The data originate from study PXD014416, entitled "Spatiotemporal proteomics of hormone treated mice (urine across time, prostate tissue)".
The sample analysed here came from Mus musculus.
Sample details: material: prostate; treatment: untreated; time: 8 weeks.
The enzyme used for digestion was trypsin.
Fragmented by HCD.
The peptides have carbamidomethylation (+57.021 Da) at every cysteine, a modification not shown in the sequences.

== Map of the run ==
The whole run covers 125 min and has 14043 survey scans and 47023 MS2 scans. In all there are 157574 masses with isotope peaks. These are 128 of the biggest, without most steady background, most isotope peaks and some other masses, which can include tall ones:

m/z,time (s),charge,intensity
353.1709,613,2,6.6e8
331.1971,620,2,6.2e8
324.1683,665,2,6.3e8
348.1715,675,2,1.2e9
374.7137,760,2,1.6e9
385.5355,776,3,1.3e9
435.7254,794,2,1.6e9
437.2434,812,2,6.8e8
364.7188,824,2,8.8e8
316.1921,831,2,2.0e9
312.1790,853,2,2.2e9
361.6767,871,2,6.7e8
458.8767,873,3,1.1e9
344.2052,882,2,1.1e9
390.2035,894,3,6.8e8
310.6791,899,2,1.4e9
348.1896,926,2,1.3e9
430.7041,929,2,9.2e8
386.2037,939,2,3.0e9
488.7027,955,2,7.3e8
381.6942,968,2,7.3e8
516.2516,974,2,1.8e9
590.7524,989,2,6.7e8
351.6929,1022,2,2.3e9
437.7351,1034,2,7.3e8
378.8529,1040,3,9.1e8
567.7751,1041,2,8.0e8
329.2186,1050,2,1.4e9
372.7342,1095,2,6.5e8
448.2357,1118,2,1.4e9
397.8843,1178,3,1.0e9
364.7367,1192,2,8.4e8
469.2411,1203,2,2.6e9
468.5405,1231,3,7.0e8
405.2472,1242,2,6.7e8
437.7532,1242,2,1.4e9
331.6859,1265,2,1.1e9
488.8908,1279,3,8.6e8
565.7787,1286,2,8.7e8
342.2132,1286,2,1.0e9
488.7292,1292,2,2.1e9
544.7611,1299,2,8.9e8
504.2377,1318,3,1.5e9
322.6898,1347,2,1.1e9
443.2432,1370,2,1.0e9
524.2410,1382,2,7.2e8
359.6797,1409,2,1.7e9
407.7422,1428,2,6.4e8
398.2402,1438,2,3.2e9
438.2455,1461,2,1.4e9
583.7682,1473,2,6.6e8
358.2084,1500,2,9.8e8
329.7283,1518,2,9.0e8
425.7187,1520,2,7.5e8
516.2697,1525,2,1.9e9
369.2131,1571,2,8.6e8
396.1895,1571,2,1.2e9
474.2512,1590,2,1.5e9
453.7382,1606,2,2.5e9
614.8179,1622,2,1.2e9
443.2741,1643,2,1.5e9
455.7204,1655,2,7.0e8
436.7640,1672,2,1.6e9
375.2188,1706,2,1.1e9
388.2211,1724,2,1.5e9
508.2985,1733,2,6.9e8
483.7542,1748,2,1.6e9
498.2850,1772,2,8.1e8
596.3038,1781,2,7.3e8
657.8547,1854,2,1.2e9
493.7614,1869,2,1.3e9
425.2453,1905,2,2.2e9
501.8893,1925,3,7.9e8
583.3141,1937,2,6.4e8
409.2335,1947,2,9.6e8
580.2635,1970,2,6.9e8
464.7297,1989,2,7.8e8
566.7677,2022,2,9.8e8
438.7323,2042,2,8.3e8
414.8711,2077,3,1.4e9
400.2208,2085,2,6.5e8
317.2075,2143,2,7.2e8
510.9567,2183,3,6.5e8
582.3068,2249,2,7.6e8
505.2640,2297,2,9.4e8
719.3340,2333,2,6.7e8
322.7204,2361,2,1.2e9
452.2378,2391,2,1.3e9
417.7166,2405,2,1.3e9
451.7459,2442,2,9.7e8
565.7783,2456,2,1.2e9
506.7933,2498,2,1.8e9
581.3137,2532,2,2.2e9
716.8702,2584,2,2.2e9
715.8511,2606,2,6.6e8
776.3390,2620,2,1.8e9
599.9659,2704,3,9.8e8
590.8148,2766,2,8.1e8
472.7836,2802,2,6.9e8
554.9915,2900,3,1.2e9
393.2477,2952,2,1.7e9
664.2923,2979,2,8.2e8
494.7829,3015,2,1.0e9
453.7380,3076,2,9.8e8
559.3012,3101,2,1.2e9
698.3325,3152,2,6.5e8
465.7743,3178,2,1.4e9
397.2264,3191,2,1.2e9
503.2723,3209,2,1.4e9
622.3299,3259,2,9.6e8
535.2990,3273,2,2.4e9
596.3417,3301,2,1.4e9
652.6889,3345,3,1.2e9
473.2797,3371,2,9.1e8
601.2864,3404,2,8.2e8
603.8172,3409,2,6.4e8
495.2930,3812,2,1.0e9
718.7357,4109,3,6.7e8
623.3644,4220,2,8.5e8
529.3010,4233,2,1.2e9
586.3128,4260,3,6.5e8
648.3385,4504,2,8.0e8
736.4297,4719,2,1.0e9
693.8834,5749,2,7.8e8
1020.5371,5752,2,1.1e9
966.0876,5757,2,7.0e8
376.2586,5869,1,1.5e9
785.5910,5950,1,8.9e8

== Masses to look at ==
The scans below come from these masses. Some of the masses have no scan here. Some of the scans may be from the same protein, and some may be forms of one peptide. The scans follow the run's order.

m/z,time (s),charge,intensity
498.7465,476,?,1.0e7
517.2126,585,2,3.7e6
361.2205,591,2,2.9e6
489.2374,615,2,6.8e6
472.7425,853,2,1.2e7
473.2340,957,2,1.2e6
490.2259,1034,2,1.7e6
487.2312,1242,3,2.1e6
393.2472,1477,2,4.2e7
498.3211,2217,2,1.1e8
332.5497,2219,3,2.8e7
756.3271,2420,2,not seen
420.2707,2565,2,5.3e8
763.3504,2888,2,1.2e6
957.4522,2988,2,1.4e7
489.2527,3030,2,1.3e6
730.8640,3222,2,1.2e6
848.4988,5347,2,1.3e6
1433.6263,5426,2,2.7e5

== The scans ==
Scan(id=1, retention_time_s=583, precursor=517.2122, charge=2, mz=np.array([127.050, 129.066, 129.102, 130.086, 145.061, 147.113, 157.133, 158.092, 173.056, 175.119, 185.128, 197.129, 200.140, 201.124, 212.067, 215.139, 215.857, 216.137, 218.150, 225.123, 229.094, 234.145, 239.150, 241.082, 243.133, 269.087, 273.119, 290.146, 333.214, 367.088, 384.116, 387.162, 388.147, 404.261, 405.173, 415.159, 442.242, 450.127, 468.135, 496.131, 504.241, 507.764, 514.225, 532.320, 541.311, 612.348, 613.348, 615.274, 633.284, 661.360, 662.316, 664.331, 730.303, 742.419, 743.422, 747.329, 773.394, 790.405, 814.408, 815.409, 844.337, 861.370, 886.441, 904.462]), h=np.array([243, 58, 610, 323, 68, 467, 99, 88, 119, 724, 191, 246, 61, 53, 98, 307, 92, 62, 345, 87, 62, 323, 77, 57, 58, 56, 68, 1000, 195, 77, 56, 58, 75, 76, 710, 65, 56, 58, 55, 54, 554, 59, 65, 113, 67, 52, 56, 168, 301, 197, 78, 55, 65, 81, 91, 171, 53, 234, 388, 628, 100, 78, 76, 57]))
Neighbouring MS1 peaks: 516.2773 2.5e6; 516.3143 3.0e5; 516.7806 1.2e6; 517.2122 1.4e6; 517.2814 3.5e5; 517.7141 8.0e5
What each peak is:
175.119	y1 +R
290.146	y2 +D
405.173	y3 +D
504.241	y4 +V
633.284	y5 +E
747.329	y6 +N
861.370	y7 +N
173.056	b2 +GD
158.092	y1-17
273.119	y2-17
387.162	y3-18
388.147	y3-17
615.274	y5-18
730.303	y6-17
844.337	y7-17
269.087	b3-18
384.116	b4-17
145.061	a2
Shortlist:
  GDNNEVDDR (very strong)
Likely also present: VRGEVASDAK/2 at m/z 516.28, with y1 147.113, y2 218.150, b4 442.242, b5 541.311, b6 612.348, b8 814.408

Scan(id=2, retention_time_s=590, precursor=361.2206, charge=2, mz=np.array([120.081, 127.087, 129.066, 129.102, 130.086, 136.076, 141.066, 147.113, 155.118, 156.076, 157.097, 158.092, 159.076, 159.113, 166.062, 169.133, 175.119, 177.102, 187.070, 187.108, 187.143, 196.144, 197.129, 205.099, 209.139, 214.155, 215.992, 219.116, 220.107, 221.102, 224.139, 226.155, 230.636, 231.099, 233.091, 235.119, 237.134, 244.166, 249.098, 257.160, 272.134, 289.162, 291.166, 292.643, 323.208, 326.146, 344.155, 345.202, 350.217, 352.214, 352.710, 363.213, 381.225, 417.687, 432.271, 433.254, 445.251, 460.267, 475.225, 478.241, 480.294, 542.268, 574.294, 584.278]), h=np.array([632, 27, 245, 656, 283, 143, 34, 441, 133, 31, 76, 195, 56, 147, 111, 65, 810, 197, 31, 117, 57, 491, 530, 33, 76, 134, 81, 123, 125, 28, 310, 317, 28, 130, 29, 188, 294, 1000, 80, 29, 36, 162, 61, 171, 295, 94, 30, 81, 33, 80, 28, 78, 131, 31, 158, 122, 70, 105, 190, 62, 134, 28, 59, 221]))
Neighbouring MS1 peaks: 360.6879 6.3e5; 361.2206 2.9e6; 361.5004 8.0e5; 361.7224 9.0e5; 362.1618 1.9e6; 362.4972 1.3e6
What each peak is:
147.113	y1 +K
244.166	y2 +P
381.225	y3 +H
480.294	y4 +V
129.066	b2 +GA
129.102	y1-18
130.086	y1-17
226.155	y2-18
363.213	y3-18
224.139	b3-18
323.208	b4-18
460.267	b5-18
230.636	b5-18(2+)
214.155	a3
352.214	precursor-18(2+)
352.710	precursor-17(2+)
350.217	internal-LVH
Shortlist:
  GALVHPK (very strong)

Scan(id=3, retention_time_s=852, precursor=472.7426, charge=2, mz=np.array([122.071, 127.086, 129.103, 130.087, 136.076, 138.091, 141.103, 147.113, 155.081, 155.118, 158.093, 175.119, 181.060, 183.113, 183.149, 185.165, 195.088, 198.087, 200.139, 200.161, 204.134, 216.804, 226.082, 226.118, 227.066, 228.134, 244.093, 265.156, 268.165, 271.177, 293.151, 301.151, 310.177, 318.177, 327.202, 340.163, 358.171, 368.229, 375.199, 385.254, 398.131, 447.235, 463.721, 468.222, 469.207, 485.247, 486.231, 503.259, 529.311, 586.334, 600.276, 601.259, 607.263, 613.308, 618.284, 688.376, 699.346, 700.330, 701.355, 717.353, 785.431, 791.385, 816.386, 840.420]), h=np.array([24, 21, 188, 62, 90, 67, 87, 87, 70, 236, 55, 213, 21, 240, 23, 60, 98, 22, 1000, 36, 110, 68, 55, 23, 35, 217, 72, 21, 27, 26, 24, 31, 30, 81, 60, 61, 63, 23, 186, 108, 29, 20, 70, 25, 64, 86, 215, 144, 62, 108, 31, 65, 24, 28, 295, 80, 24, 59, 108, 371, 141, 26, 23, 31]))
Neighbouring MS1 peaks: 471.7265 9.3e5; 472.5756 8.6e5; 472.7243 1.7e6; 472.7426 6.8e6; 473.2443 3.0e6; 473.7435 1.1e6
What each peak is:
147.113	y1 +K
204.134	y2 +G
318.177	y3 +N
375.199	y4 +G
503.259	y5 +Q
618.284	y6 +D
717.353	y7 +V
228.134	b2 +NL
327.202	b3 +V
129.103	y1-18
130.087	y1-17
301.151	y3-17
358.171	y4-17
486.231	y5-17
600.276	y6-18
601.259	y6-17
699.346	y7-18
700.330	y7-17
310.177	b3-17
200.139	a2
244.093	internal-DQ
Shortlist:
  NLVDQGNGK (very strong)

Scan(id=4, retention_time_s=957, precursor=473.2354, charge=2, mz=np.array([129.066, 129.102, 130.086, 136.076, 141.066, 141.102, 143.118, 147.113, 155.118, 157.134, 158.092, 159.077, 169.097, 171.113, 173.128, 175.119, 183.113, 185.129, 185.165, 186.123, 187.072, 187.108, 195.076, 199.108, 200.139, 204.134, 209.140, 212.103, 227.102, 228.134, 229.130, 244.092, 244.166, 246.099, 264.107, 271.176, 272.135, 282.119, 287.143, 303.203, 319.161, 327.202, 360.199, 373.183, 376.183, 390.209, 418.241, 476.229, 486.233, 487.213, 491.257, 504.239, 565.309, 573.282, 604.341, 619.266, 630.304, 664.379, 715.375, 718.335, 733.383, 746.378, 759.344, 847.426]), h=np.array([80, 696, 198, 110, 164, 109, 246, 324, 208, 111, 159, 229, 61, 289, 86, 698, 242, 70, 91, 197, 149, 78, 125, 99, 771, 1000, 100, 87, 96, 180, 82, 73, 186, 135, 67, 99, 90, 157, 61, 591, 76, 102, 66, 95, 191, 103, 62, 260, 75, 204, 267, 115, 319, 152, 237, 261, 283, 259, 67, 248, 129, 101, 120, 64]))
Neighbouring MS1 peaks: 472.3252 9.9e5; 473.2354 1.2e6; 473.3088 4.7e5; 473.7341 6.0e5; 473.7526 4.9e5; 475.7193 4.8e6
Against scan 3, this peptide measures about 0.99 Da heavier. Shared peaks include scan 3's b2, b3, y1 and y2. Moved by the same mass: that scan's y3 to 319.161, y4 to 376.183, y5 to 504.239, y6 to 619.266, y7 to 718.335.
What each peak is:
147.113	y1 +K
204.134	y2 +G
319.161	y3 +N(+0.98)
376.183	y4 +G
504.239	y5 +Q
619.266	y6 +D
718.335	y7 +V
228.134	b2 +NL
327.202	b3 +V
129.102	y1-18
130.086	y1-17
186.123	y2-18
187.108	y2-17
487.213	y5-17
200.139	a2
Shortlist:
  NLVDQGN(+0.98)GK (very strong)

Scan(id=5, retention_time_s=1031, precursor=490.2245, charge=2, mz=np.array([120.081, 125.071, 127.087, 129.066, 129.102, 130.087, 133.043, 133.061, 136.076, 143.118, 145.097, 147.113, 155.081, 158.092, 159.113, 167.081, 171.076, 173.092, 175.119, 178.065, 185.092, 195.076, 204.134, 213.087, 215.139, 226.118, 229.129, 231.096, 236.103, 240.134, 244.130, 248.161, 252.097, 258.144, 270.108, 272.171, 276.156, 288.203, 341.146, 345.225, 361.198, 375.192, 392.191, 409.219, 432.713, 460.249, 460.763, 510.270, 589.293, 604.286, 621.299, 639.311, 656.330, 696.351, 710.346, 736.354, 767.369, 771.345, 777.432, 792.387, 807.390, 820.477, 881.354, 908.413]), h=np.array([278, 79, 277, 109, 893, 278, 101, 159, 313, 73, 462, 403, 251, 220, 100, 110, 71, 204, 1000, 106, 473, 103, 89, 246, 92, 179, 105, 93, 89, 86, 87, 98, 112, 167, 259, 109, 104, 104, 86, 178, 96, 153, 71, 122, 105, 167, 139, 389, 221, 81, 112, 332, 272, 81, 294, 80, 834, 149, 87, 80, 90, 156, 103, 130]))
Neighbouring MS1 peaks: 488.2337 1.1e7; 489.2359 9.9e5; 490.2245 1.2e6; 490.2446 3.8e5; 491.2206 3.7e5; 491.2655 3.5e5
What each peak is:
175.119	y1 +R
409.219	y3 +YA
510.270	y4 +T
639.311	y5 +E
710.346	y6 +A
767.369	y7 +G
432.713	y8(2+) +P
213.087	b2 +DP
270.108	b3 +G
341.146	b4 +A
158.092	y1-17
229.129	y2-17
392.191	y3-17
621.299	y5-18
195.076	b2-18
252.097	b3-18
185.092	a2
127.087	internal-PG-28
129.066	internal-GA
155.081	internal-PG
226.118	internal-PGA
231.096	internal-ET
136.076	Imm-Y
Shortlist:
  DPGAETYAR (strong)

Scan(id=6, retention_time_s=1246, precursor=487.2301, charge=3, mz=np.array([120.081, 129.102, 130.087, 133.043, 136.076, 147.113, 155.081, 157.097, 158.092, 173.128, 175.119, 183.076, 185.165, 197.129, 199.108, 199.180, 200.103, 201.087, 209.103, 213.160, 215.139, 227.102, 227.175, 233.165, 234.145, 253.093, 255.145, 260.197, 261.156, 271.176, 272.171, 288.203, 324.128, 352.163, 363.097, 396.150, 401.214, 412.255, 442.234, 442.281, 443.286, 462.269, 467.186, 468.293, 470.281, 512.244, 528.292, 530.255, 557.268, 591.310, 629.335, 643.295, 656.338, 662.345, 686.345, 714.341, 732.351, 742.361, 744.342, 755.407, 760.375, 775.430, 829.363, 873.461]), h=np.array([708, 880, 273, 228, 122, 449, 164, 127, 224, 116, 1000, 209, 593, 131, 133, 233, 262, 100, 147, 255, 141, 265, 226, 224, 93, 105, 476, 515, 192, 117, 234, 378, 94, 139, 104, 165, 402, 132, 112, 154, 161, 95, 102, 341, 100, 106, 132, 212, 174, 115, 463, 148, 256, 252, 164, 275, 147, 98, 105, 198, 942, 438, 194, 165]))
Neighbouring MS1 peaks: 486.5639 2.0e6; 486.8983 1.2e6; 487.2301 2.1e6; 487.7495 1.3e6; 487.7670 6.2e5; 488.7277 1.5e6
What each peak is:
147.113	y1 +K
234.145	y2 +S
557.268	y5 +DHA
656.338	y6 +V
755.407	y7 +V
157.097	b2 +VG
130.087	y1-17
643.295	y12-18(2+)
129.102	a2
133.043	Imm-C(cam)
Shortlist:
  VGSCSDVVVDHASK (strong)

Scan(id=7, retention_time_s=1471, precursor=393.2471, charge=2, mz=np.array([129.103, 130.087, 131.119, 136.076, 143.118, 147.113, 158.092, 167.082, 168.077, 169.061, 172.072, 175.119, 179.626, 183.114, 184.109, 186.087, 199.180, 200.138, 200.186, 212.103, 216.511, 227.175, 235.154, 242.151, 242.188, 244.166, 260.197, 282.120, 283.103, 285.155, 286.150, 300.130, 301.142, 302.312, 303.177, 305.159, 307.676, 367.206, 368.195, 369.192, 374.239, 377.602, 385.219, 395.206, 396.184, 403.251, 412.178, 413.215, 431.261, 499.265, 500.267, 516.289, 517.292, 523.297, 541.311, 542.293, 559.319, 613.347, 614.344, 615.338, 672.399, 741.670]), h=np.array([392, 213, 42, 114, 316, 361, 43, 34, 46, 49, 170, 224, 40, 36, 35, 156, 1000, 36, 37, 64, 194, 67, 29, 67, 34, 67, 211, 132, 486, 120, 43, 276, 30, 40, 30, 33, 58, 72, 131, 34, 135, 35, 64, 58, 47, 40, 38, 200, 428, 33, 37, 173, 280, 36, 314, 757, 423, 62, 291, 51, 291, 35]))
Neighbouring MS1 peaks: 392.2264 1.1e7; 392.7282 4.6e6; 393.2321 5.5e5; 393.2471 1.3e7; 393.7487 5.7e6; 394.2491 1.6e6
What each peak is:
147.113	y1 +K
260.197	y2 +L
374.239	y3 +N
431.261	y4 +G
559.319	y5 +Q
672.399	y6 +L
227.175	b2 +LL
129.103	y1-18
130.087	y1-17
242.188	y2-18
542.293	y5-17
199.180	a2
158.092	internal-QG-28
172.072	internal-GN
186.087	internal-QG
242.151	internal-LQ
285.155	internal-GNL
300.130	internal-QGN
413.215	internal-LQGN
Shortlist:
  LLQGNLK (very strong)

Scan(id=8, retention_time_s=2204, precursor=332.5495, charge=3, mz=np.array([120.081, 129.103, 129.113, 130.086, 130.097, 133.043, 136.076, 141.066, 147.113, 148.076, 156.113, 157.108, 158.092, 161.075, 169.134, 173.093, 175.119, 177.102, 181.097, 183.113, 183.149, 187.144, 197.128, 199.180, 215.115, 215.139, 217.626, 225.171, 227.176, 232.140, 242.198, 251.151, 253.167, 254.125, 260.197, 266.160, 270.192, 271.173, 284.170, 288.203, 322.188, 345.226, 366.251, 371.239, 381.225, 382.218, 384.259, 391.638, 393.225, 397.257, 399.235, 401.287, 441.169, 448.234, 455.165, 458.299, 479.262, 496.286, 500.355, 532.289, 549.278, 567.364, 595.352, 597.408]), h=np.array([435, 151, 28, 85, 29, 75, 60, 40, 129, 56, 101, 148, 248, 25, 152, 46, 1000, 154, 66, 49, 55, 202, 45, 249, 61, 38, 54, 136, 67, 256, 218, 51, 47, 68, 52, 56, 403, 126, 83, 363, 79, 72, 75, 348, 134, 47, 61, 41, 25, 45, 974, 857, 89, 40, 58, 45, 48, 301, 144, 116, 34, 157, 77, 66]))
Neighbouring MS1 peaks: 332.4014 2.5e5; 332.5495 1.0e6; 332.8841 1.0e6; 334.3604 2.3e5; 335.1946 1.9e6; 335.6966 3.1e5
What each peak is:
175.119	y1 +R
288.203	y2 +I
401.287	y3 +L
500.355	y4 +V
597.408	y5 +P
270.192	b2 +RI
399.235	b3 +E
496.286	b4 +P
595.352	b5 +V
157.108	y1-18
158.092	y1-17
271.173	y2-17
384.259	y3-17
253.167	b2-17
381.225	b3-18
479.262	b4-17
129.113	a1
242.198	a2
371.239	a3
567.364	a5
169.134	internal-PV-28
197.128	internal-PV
199.180	internal-LI-28
227.176	internal-LI
Shortlist:
  RIEPVLIR (very strong)

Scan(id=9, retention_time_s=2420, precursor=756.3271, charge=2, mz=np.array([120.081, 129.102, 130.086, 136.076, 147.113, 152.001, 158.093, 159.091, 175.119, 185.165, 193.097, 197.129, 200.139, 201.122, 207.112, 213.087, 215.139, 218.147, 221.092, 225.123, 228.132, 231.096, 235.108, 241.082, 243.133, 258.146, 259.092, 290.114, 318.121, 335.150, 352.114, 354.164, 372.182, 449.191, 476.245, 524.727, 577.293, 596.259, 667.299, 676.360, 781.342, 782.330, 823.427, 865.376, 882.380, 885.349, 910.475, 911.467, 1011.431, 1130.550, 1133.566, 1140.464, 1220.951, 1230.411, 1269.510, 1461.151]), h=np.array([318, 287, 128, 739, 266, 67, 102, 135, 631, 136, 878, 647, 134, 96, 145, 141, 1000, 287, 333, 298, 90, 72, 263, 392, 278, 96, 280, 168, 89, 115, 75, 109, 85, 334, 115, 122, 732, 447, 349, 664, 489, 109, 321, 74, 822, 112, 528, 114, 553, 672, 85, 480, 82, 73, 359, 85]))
What each peak is:
175.119	y1 +R
335.150	y2 +C
449.191	y3 +N
596.259	y4 +F
667.299	y5 +A
781.342	y6 +N
882.380	y7 +T
1011.431	y8 +E
1140.464	y9 +E
1269.510	y10 +E
243.133	b2 +EL
372.182	b3 +E
158.093	y1-17
318.121	y2-17
225.123	b2-18
354.164	b3-18
215.139	a2
213.087	internal-ET-18
231.096	internal-ET
241.082	internal-EE-18
259.092	internal-EE
120.081	Imm-F
Shortlist:
  ELEEETNAFNCR (very strong)

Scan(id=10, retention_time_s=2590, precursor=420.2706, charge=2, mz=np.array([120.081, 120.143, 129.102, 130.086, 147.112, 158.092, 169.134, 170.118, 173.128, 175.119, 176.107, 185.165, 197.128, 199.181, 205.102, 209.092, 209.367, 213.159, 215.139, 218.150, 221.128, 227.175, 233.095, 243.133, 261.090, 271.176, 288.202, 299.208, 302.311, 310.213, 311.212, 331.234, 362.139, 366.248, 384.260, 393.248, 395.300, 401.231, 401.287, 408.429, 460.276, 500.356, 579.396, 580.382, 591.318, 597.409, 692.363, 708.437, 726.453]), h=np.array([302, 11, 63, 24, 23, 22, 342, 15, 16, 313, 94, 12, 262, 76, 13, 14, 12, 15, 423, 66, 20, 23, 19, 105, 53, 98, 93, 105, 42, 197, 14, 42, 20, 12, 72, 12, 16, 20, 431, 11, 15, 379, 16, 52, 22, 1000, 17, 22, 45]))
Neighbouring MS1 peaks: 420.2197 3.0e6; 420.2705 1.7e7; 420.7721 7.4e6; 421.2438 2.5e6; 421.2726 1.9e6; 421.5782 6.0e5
Against scan 8, the neutral mass is about 156.10 Da lighter. Shared peaks include scan 8's y1, y2, y3, y4 and y5. Shifted by that mass: that scan's b3 to 243.133 (b2 here).
What each peak is:
175.119	y1 +R
288.202	y2 +I
401.287	y3 +L
500.356	y4 +V
597.409	y5 +P
299.208	y5(2+)
726.453	y6 +E
243.133	b2 +IE
158.092	y1-17
271.176	y2-17
384.260	y3-17
580.382	y5-17
708.437	y6-18
215.139	a2
169.134	internal-PV-28
185.165	internal-VL-28
197.128	internal-PV
199.181	internal-LI-28
213.159	internal-VL
227.175	internal-LI
310.213	internal-PVL
Shortlist:
  IEPVLIR (strong)
Likely also present: FTMELAK/2 at m/z 420.22, with y1 147.112, y2 218.150, y3 331.234, y4 460.276, y5 591.318, y6 692.363

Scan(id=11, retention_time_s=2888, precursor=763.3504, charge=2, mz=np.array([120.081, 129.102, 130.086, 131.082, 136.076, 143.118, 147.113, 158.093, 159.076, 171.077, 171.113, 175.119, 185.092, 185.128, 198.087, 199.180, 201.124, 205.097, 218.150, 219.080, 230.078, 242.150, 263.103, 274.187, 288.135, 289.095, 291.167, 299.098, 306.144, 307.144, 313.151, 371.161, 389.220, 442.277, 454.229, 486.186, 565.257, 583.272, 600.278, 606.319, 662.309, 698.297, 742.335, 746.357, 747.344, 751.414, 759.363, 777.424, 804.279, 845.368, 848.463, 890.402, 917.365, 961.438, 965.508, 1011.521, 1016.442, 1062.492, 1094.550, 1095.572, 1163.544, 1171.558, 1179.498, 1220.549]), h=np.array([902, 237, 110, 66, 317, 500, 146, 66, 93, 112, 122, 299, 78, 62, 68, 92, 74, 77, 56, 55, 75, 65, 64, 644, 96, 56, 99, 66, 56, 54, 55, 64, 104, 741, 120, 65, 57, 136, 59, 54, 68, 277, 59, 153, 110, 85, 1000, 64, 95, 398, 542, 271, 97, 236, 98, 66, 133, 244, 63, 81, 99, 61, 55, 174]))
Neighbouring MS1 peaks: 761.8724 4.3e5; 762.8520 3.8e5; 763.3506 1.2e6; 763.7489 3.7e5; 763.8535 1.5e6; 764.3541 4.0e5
What each peak is:
175.119	y1 +R
274.187	y2 +V
662.309	y6
759.363	y7 +P
890.402	y8 +M
961.438	y9 +A
1062.492	y10 +T
1163.544	y11 +T
1220.549	y12 +G
159.076	b2 +SA
306.144	b3 +F
565.257	b6 +GTT
158.093	y1-17
742.335	y7-17
288.135	b3-18
131.082	a2
205.097	internal-FG
486.186	internal-PGTDD
120.081	Imm-F
Shortlist:
  SAFGTTAMPGTDDVR (very strong)

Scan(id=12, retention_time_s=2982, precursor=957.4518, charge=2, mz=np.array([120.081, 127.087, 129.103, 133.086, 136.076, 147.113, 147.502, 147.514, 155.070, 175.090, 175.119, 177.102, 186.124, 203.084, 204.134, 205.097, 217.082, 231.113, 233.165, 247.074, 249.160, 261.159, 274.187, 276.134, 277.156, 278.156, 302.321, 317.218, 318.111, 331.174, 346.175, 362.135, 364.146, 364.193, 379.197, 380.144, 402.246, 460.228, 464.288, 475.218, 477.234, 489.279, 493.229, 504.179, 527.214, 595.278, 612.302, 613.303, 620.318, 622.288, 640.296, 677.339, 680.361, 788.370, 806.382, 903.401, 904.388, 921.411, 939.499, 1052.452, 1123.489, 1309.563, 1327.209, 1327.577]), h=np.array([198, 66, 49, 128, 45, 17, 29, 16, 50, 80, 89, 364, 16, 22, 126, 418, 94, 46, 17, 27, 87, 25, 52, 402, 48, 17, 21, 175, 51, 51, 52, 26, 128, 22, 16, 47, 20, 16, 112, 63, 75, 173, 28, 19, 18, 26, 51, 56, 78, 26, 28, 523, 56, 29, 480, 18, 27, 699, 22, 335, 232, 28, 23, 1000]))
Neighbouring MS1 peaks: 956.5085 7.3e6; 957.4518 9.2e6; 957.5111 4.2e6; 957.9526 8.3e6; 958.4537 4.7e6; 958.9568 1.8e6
What each peak is: nothing assigned
Shortlist: no peptide assigned

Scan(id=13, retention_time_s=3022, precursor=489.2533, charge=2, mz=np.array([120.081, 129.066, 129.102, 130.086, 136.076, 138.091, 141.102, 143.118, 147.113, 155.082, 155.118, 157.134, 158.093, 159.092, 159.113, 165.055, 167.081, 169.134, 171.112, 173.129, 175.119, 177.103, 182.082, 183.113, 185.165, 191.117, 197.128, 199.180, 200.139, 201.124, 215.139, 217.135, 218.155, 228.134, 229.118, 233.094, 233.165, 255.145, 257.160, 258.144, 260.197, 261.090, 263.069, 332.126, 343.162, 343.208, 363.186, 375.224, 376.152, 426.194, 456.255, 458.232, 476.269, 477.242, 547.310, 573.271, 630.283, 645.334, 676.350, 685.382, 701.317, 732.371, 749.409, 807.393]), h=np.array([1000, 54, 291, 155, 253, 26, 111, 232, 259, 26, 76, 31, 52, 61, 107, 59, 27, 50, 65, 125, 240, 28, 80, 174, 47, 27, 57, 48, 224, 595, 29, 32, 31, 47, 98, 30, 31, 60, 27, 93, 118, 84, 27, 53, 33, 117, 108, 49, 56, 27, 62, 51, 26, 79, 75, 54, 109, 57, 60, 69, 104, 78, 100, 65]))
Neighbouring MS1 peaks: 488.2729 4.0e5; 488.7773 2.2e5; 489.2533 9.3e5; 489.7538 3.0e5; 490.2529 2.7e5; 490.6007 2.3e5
What each peak is:
147.113	y1 +K
363.186	y3 +SE
476.269	y4 +L
547.310	y5 +A
676.350	y6 +E
807.393	y7 +M
171.112	b2 +GL
129.102	y1-18
130.086	y1-17
258.144	y2-18
143.118	a2
Shortlist:
  GLMEALSEK (very strong)

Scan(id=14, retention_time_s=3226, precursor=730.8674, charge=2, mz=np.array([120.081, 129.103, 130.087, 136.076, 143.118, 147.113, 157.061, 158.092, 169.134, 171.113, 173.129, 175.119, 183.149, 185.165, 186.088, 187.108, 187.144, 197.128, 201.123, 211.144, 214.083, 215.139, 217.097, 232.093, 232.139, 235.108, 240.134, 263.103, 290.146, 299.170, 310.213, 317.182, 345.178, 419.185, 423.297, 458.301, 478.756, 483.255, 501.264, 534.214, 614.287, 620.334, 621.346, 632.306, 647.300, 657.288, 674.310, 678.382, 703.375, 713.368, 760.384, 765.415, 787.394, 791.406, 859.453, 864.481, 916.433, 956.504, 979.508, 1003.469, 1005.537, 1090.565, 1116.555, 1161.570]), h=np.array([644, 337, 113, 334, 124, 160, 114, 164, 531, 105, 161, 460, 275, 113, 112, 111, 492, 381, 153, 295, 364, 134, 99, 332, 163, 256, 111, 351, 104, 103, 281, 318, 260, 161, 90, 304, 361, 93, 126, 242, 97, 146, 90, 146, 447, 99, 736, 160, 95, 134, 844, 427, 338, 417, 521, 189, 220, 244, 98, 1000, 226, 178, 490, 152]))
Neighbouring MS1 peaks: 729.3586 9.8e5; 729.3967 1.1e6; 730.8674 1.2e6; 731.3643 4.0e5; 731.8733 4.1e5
What each peak is:
175.119	y1 +R
232.139	y2 +G
674.310	y6
787.394	y7 +L
916.433	y8 +E
1003.469	y9 +S
1116.555	y10 +I
232.093	b3 +SSG
345.178	b4 +L
158.092	y1-17
657.288	y6-17
157.061	b2-18
214.083	b3-18
317.182	a4
Shortlist:
  SSGLISELPSEEGR (very strong)

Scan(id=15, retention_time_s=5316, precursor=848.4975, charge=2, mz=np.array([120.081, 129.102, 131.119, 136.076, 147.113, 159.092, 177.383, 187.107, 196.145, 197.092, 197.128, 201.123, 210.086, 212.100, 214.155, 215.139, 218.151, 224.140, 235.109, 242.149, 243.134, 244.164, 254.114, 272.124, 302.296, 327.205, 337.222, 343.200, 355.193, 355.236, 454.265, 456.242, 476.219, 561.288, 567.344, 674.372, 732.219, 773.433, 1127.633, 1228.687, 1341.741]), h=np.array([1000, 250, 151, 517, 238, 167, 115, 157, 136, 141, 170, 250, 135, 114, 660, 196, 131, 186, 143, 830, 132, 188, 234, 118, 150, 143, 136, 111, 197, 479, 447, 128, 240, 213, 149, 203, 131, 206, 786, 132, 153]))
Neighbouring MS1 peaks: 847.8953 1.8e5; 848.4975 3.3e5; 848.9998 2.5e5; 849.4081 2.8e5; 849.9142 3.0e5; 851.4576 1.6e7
What each peak is:
147.113	y1 +K
218.151	y2 +A
561.288	y5 +VED
674.372	y6 +I
773.433	y7 +V
1127.633	y11
1228.687	y12 +T
1341.741	y13 +L
242.149	b2 +QL
355.236	b3 +L
129.102	y1-18
201.123	y2-17
224.140	b2-18
337.222	b3-18
214.155	a2
197.128	internal-LT-18
215.139	internal-LT
454.265	internal-PSAVV
Shortlist:
  QLLLTPSAVVIVEDAK (very strong)

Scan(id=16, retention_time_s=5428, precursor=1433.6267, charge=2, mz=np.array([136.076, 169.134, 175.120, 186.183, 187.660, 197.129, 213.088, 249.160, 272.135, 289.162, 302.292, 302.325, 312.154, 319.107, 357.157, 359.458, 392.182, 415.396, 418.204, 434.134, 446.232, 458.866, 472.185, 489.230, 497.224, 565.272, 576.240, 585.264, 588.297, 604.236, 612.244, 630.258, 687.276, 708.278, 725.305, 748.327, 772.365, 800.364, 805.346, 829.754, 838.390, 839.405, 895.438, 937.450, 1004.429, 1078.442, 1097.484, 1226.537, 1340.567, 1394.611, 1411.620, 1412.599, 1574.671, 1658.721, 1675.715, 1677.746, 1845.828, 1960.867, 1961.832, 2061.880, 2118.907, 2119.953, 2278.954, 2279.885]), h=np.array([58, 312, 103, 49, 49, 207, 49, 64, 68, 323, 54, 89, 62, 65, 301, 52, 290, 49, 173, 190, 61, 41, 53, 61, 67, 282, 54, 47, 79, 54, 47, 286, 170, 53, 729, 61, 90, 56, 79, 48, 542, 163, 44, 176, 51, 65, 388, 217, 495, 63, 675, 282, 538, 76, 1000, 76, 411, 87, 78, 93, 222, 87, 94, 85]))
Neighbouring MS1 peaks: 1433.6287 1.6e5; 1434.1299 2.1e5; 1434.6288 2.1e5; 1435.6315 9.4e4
What each peak is:
175.120	y1 +R
289.162	y2 +N
418.204	y3 +E
565.272	y4 +F
725.305	y5 +C
838.390	y6 +L
937.450	y7 +V
1097.484	y8 +C
1226.537	y9 +E
1340.567	y10 +N
1411.620	y11 +A
1574.671	y12 +Y
1675.715	y13 +T
1845.828	y15 +GI
1960.867	y16 +D
2061.880	y17 +T
2118.907	y18 +G
2278.954	y19 +C
392.182	b3 +IYD
489.230	b4 +P
588.297	b5 +V
748.327	b6 +C
805.346	b7 +G
1078.442	b10 +TDG
272.135	y2-17
708.278	y5-17
1394.611	y11-17
1658.721	y13-17
249.160	a2
169.134	internal-PV-28
197.129	internal-PV
213.088	internal-DP
312.154	internal-DPV
319.107	internal-CGT
357.157	internal-PVC
434.134	internal-CGTD
472.185	internal-DPVC
630.258	internal-PVCGTD
136.076	Imm-Y
Shortlist:
  IYDPVCGTDGITYANECVLCFENR (very strong)

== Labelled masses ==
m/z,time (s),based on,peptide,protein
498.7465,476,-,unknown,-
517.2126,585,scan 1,GDNNEVDDR,Sec11c
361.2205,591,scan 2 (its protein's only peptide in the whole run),GALVHPK,Pcnt (rests on one peptide)
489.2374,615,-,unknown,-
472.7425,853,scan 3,NLVDQGNGK,Cdo1
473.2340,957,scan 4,NLVDQGN(+0.98)GK,Cdo1
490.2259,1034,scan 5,DPGAETYAR,B4galnt1
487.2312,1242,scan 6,VGSCSDVVVDHASK,B4galnt1
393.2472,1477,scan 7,LLQGNLK,Cdo1
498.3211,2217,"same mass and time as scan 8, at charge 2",RIEPVLIR,Spink1
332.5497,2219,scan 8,RIEPVLIR,Spink1
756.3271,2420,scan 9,ELEEETNAFNCR,Septin8
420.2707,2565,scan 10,IEPVLIR,Spink1 (or a close relative)
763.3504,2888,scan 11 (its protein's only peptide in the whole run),SAFGTTAMPGTDDVR,Mlph (rests on one peptide)
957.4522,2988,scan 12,unknown,-
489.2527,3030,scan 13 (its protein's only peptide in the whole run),GLMEALSEK,Grhl2 (rests on one peptide)
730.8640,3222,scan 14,SSGLISELPSEEGR,Carmil1
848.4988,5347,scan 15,QLLLTPSAVVIVEDAK,Myo1c
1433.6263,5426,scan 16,IYDPVCGTDGITYANECVLCFENR,Spink1

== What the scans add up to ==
- Scans 3, 4 and 7: 2 peptides of Cysteine dioxygenase type 1 (Cdo1, P60334). These scans cover residues 61-69 and 97-103 of its 200 residues.
- Scans 5 and 6: 2 peptides of Beta-1,4 N-acetylgalactosaminyltransferase 1 (B4galnt1, Q09200). These scans cover residues 473-486 and 495-503 of its 533 residues.
- Scans 8, 10 and 16: 3 peptides of Serine protease inhibitor Kazal-type 1 (Spink1, P09036). These scans cover residues 43-66 and 68-75 of its 80 residues. 1 of the peptides could also come from a close relative.